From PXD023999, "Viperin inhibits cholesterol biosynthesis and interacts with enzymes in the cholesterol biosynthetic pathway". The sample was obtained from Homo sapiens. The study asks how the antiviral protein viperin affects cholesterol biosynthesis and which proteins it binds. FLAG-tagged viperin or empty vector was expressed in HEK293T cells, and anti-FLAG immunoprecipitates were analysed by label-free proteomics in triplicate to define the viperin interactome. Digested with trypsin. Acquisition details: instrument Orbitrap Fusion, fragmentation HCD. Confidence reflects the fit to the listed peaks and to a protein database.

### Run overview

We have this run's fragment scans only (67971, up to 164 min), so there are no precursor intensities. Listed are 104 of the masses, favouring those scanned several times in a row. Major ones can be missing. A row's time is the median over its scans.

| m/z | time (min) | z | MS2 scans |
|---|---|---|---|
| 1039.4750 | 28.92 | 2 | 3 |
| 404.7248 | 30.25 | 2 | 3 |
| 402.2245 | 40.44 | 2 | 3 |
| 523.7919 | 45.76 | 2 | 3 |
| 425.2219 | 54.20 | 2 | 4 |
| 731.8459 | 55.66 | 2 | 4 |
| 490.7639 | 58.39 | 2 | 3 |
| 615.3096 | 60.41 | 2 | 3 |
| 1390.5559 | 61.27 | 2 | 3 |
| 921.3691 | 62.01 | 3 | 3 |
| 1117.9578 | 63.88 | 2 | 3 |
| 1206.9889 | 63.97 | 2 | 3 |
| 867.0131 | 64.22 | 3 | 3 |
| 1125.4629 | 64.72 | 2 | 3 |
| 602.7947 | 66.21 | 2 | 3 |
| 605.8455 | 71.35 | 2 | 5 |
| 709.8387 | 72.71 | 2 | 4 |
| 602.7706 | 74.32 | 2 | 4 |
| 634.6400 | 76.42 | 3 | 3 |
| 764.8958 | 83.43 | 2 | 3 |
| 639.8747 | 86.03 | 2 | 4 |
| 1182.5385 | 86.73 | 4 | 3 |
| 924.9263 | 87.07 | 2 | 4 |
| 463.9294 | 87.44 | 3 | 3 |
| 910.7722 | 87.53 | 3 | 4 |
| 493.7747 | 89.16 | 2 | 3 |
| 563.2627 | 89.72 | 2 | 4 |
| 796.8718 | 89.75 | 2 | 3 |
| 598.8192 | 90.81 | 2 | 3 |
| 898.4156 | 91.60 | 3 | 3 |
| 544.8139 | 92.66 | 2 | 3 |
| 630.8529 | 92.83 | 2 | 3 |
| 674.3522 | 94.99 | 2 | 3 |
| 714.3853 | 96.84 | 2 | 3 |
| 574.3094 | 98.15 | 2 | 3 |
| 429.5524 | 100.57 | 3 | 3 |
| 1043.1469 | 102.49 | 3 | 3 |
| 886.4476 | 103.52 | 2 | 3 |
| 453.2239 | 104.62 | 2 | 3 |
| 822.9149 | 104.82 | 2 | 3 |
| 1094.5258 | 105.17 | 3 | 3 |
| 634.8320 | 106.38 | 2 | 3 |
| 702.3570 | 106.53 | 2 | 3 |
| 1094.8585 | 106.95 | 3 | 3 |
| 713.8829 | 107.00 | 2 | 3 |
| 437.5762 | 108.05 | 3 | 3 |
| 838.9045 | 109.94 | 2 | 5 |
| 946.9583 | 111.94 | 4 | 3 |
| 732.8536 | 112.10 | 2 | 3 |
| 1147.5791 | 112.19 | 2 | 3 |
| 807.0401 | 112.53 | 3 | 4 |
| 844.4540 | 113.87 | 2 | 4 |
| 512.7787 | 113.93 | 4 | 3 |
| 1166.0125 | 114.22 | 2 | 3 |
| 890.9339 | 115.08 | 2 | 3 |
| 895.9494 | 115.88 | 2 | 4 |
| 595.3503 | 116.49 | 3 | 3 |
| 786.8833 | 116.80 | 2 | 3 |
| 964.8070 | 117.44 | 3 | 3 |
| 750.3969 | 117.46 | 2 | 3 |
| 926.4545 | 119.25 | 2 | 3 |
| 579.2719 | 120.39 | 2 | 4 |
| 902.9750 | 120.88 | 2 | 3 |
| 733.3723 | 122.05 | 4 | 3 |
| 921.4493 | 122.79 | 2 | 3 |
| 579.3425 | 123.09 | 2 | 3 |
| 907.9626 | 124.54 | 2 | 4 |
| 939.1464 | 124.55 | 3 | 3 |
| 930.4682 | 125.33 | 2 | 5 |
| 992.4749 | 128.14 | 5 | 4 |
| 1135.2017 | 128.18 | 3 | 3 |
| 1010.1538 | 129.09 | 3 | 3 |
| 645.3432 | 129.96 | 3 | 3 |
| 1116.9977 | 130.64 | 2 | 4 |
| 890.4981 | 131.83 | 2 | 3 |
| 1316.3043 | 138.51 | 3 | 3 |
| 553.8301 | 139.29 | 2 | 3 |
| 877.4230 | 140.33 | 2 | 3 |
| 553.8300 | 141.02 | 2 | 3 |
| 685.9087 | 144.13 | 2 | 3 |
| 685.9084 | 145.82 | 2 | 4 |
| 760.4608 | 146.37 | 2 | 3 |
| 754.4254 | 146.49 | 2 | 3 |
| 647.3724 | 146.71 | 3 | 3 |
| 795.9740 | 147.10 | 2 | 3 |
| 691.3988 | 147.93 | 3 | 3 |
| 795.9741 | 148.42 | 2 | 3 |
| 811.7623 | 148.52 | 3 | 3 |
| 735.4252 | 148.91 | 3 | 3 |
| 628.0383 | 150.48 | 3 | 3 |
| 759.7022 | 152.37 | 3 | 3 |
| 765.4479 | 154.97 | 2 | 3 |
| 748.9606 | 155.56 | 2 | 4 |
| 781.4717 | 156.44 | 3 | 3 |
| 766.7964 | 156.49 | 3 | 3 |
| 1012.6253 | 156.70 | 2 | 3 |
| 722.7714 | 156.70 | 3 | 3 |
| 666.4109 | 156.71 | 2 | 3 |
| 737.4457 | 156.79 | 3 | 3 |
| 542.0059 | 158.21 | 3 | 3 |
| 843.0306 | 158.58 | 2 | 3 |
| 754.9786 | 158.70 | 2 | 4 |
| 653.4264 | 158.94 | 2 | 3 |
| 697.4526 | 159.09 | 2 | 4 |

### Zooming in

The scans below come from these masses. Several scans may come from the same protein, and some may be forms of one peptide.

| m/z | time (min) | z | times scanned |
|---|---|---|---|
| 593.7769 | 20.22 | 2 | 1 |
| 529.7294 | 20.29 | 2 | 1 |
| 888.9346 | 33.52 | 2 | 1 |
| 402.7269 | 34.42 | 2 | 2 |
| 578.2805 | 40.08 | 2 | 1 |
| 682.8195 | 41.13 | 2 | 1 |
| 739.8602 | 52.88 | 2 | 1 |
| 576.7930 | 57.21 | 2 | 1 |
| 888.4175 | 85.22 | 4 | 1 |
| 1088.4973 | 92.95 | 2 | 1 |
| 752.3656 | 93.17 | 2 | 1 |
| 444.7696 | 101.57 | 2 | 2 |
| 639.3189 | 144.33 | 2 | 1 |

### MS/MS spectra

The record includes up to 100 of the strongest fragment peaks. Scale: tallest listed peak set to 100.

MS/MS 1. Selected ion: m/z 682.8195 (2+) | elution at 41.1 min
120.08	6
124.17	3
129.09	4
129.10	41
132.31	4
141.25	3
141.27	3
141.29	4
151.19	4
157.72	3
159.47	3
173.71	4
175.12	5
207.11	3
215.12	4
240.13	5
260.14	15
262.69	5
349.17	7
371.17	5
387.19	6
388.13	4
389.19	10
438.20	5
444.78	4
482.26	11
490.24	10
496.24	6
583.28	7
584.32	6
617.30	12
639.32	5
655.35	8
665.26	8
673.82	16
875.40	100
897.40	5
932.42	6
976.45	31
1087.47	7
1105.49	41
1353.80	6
Assignments: y1 (175.12), b2 (260.14), b3-H2O (371.17), b3 (389.19), y7++ (438.20), b4 (490.24), y10++ (617.30), y5 (665.26), precursor-H2O++ (673.82), y7 (875.40), y8 (976.45), y9-H2O (1087.47), y9 (1105.49)
Matches:
  MKETPLSNC(cam)ER - 99%
From: Exosome complex component RRP45 (EXOSC9, Q06265)

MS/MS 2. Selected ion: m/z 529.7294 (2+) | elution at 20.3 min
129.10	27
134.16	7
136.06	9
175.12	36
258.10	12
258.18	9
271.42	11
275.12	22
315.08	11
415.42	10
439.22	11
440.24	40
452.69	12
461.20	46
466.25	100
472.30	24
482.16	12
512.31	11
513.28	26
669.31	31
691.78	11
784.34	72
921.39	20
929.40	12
Assignments: y1 (175.12), b2 (275.12), y3 (440.24), y7++ (461.20), int(HDND) (482.16), y5 (669.31), y6 (784.34), y7 (921.39)
Matches:
  HHDNDHQR - 99%
From: Transducin-like enhancer protein 4 (TLE4, Q04727)

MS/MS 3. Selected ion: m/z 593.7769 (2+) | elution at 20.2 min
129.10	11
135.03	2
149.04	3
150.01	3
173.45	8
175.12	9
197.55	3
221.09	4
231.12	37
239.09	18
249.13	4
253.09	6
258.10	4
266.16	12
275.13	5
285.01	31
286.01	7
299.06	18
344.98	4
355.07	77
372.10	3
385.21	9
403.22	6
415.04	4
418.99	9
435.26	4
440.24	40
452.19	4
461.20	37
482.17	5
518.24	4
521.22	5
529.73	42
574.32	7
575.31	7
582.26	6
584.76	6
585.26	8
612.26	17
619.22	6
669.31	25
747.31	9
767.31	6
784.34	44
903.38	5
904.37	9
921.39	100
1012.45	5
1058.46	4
Relative to scan 2, the neutral mass is about 128.09 Da heavier. The peaks in common include that scan's y1, y3, y5, y6, y7 and y7++. Moved by the same mass: that scan's b2 to 403.22 (b3 here).
Assignments: y1 (175.12), b2-NH3 (249.13), int(HD) (253.09), b2 (266.16), int(HH) (275.13), b3-H2O (385.21), b3 (403.22), y3 (440.24), y7-H2O++ (452.19), y7++ (461.20), b4 (518.24), y8-NH3++ (521.22), y8++ (529.73), precursor-H2O++ (584.76), precursor-NH3++ (585.26), y5 (669.31), b6 (747.31), y6-NH3 (767.31), y6 (784.34), y7-H2O (903.38), y7-NH3 (904.37), y7 (921.39), b8 (1012.45), y8 (1058.46)
Matches:
  KHHDNDHQR - 99%
From: Transducin-like enhancer protein 4 (TLE4, Q04727)

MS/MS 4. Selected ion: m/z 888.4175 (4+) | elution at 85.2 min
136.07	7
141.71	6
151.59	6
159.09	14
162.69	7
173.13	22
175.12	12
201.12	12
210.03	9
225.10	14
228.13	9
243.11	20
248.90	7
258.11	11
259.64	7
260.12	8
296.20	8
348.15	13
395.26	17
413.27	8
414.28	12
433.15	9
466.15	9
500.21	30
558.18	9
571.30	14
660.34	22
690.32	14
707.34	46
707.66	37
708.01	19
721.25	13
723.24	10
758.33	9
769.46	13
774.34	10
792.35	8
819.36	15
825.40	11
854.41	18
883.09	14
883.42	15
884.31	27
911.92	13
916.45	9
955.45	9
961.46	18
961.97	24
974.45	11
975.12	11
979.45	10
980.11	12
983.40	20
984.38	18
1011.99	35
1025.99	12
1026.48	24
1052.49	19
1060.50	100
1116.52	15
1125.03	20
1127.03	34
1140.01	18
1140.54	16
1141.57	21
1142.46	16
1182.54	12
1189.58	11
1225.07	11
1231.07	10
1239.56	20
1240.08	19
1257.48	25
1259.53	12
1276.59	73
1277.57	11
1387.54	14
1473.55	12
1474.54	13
Assignments: immonium Y (136.07), y1 (175.12), b2-H2O (225.10), b2 (243.11), int(PSY) (348.15), b4 (500.21), y10++ (571.30), y6 (660.34), y19+++ (707.34), y26+++ (980.11), y18++ (1011.99), y19++ (1060.50), y20-NH3++ (1116.52), y20++ (1125.03), y10 (1141.57), y21++ (1182.54), y22-NH3++ (1231.07), y22++ (1239.56)
Matches:
  NQQEIPSYLNDEPPEGSMKDHPQQQPGMLSR - 90%
From: Transmembrane protein 263 (TMEM263, Q8WUH6)

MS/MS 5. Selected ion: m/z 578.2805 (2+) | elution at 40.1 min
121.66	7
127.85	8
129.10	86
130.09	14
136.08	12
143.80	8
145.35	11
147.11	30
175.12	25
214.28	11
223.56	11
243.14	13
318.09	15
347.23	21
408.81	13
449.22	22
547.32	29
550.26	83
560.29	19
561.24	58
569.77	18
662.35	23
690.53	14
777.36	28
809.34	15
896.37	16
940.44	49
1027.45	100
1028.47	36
Assignments: y1-H2O (129.10), y1-NH3 (130.09), immonium Y (136.08), y1 (147.11), y3 (347.23), y5 (547.32), precursor-NH3++ (569.77), y6 (662.35), y7 (777.36), b7 (809.34), b8 (896.37), y8 (940.44), y9 (1027.45)
Matches:
  KSYDDAESLK - 99%
From: DNA topoisomerase 2-beta (TOP2B, Q02880)

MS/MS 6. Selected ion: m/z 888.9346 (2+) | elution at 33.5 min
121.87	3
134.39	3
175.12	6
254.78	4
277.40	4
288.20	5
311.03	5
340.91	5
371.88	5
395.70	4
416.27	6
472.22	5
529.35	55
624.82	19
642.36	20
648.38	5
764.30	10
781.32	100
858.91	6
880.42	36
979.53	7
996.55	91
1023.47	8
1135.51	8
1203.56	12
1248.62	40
Assignments: y1 (175.12), y2 (288.20), b4 (472.22), y10++ (624.82), y5 (642.36), b7-NH3 (764.30), b7 (781.32), precursor-NH3++ (880.42), y8-NH3 (979.53), y8 (996.55), b10 (1135.51)
Matches:
  RGEEGHDPKEPEQLR - 99%
From: Heterogeneous nuclear ribonucleoprotein A3 (HNRNPA3, P51991)

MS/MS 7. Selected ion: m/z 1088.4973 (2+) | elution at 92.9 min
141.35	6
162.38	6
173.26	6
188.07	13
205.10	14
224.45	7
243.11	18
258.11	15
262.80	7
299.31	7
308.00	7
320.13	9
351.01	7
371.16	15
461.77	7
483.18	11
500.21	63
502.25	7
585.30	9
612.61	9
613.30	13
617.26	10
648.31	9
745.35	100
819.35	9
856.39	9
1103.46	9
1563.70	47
Assignments: b2 (243.11), int(QE) (258.11), b3 (371.16), b4-NH3 (483.18), b4 (500.21), a5 (585.30), b5 (613.30), y6 (648.31), y7 (745.35), y8-H2O (856.39), y10 (1103.46), y14 (1563.70)
Matches:
  NQQEIPSYLNDEPPEGSMK - 90%
From: Transmembrane protein 263 (TMEM263, Q8WUH6)

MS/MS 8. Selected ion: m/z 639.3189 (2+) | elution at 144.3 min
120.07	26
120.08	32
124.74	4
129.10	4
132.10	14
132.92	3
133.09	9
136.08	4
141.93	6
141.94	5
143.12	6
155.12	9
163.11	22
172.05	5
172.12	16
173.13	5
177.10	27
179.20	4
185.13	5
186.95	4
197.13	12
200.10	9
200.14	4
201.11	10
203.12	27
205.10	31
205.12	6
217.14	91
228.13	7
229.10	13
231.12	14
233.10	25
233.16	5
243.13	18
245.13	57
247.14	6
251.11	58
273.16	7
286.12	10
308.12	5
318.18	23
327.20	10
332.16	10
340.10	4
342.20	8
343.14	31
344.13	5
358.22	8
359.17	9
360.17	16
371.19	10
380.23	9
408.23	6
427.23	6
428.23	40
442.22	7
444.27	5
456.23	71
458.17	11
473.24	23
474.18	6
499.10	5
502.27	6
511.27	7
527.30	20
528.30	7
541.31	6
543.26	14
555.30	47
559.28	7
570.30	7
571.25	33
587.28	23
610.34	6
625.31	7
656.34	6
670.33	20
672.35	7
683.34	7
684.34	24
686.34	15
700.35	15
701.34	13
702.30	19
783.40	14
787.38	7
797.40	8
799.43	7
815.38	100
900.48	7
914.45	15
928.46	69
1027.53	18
Assignments: y1 (120.07), a2 (217.14), int(GGI) (228.13), y2-H2O (233.10), b2 (245.13), y2 (251.11), int(PMG) (286.12), int(GGIV) (327.20), y3-H2O (332.16), int(LLD) (342.20), int(PMGG) (343.14), int(DPM) (344.13), b3 (358.22), int(MGGI) (359.17), int(PMGGI) (456.23), b4 (473.24), y5-H2O (502.27), int(PMGGIV) (555.30), b5 (570.30), b6 (701.34), y8-H2O (787.38), b8 (815.38), b9 (928.46), b10 (1027.53)
Matches:
  MLLDPMGGIVMT - 99%
From: T-complex protein 1 subunit gamma (CCT3, P49368)

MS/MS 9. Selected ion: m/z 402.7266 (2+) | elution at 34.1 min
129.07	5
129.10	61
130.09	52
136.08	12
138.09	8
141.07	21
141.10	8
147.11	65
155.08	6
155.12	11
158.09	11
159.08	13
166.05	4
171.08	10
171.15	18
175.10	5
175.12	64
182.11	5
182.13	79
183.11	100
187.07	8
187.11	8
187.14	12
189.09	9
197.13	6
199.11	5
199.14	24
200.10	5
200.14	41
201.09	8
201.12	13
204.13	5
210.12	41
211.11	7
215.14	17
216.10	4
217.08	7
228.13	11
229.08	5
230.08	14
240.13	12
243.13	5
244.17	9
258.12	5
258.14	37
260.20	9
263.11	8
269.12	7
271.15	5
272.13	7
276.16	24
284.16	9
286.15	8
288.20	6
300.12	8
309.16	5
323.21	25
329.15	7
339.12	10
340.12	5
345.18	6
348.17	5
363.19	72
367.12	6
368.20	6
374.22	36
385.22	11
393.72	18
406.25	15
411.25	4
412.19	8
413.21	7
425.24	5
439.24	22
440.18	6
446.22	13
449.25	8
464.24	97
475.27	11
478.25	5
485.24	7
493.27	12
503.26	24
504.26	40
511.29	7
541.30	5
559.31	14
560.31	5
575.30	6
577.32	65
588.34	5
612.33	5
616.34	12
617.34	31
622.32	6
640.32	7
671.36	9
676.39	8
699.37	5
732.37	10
Assignments: y1-H2O (129.10), y1-NH3 (130.09), y1 (147.11), b2-H2O (240.13), b2 (258.14), y2 (260.20), b3 (345.18), precursor-H2O++ (393.72), b6-H2O (640.32)
Matches:
  KESEALK - 35%
From: Catenin alpha-3 (CTNNA3, Q9UI47), if the peptide is right

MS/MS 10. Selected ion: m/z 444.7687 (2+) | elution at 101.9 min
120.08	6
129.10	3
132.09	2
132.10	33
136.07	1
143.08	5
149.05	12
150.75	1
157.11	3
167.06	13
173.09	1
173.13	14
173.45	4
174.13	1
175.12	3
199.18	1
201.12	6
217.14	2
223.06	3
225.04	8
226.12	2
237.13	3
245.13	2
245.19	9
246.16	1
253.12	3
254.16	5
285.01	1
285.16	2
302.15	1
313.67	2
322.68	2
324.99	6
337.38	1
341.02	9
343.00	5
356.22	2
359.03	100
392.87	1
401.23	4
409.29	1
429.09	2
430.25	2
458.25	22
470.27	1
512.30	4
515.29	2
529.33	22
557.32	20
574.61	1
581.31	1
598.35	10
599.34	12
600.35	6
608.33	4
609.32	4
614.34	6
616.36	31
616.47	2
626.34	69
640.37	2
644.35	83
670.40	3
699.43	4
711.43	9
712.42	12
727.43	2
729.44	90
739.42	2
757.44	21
Assignments: immonium F (120.08), y1 (132.10), b2-NH3 (237.13), y2 (245.19), b2 (254.16), int(PFG) (302.15), b6-H2O++ (313.67), b6++ (322.68), b3 (401.23), a4 (430.25), b4 (458.25), a5 (529.33), b5 (557.32), a6 (616.36), b6-H2O (626.34), b6 (644.35), a7 (729.44), b7-H2O (739.42), b7 (757.44)
Matches:
  RPFGVSLL - 99%
From: Proteasome subunit alpha type-4 (PSMA4, P25789) (or a close relative)

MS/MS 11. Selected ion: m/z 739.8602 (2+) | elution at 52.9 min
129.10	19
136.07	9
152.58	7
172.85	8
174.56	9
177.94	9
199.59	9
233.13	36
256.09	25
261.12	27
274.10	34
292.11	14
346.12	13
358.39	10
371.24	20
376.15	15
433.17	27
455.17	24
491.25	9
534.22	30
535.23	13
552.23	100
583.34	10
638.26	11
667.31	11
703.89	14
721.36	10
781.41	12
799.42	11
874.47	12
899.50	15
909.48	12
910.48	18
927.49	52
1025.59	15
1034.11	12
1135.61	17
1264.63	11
Assignments: immonium Y (136.07), int(PY-CO) (233.13), int(PY) (261.12), y3-H2O (274.10), y3 (292.11), int(PYN(deam)) (376.15), int(PYN(deam)G) (433.17), y4 (455.17), y5-H2O (534.22), y5 (552.23), b7 (799.42), b9-H2O (909.48), b9 (927.49)
Matches:
  KVQQVSEGAPYN(deam)GT - 85%
From: TELO2-interacting protein 2 (TTI2, Q6NXR4)

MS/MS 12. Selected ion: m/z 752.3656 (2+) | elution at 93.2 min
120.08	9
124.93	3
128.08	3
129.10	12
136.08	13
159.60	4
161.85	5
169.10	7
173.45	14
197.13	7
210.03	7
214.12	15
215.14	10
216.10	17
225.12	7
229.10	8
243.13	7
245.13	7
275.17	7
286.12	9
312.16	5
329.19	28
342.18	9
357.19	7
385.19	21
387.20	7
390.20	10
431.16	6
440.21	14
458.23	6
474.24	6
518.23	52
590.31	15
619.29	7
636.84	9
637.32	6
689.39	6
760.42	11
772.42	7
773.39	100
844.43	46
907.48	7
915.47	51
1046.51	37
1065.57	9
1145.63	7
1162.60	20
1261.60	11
Assignments: immonium F (120.08), int(AP) (169.10), a2 (215.14), int(SQ) (216.10), b2-H2O (225.12), b2 (243.13), b3-H2O (312.16), y3 (329.19), y7++ (387.20), b4-H2O (440.21), y4 (458.23), y7 (773.39), y8 (844.43), y9 (915.47), b10 (1046.51), y12 (1261.60)
Matches:
  ELSQMAAPAFEPGR - 90%
From: Exosome complex component RRP45 (EXOSC9, Q06265)

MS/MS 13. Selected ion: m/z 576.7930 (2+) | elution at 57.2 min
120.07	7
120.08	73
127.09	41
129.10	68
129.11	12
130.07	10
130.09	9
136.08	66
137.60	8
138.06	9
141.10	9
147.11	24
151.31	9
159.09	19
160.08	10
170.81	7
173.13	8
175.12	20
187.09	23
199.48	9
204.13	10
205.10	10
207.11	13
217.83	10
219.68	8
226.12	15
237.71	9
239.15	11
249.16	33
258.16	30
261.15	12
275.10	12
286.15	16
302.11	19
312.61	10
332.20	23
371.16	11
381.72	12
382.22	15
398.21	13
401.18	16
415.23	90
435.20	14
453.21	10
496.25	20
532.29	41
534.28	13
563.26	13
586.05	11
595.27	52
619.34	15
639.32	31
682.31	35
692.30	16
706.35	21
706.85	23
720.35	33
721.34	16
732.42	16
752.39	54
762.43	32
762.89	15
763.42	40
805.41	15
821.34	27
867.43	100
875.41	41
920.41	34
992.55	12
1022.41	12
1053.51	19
Assignments: y1-H2O (129.10), y1-NH3 (130.09), y1 (147.11), immonium W (159.09), a2 (258.16), y2 (261.15), b2 (286.15), b3 (401.18), y4 (415.23), int(DISH) (453.21), b4-H2O (496.25), y6 (639.32), y8 (867.43), y9 (1053.51)
Matches:
  VWDISHPGNK - 99%
From: Transducin-like enhancer protein 4 (TLE4, Q04727) (or a close relative)

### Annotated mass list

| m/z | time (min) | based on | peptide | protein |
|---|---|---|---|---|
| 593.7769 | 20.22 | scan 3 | KHHDNDHQR | TLE4 |
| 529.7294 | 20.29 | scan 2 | HHDNDHQR | TLE4 |
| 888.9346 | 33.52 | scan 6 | RGEEGHDPKEPEQLR | HNRNPA3 |
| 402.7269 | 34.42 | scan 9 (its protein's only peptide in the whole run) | KESEALK (only a guess) | CTNNA3, if the peptide is right (rests on one peptide) |
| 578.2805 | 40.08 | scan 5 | KSYDDAESLK | TOP2B |
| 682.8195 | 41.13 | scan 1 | MKETPLSNC(cam)ER | EXOSC9 |
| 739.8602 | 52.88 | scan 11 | KVQQVSEGAPYN(deam)GT | TTI2 |
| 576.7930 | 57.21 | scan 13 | VWDISHPGNK | TLE4 (or a close relative) |
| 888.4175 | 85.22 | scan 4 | NQQEIPSYLNDEPPEGSMKDHPQQQPGMLSR | TMEM263 |
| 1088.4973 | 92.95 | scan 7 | NQQEIPSYLNDEPPEGSMK | TMEM263 |
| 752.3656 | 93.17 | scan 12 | ELSQMAAPAFEPGR | EXOSC9 |
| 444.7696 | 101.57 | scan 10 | RPFGVSLL | PSMA4 (or a close relative) |
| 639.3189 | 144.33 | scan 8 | MLLDPMGGIVMT | CCT3 |

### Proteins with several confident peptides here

- Scans 1 and 12: 2 peptides of Exosome complex component RRP45 (EXOSC9, Q06265). These scans cover residues 1-11 and 81-94 of its 439 residues.
- Scans 2, 3 and 13: 3 peptides of Transducin-like enhancer protein 4 (TLE4, Q04727). These scans cover residues 189-197 and 512-521 of its 773 residues. 1 of the peptides could also come from a close relative.
- Scans 4 and 7: 2 peptides of Transmembrane protein 263 (TMEM263, Q8WUH6). These scans cover residues 7-37 of its 116 residues.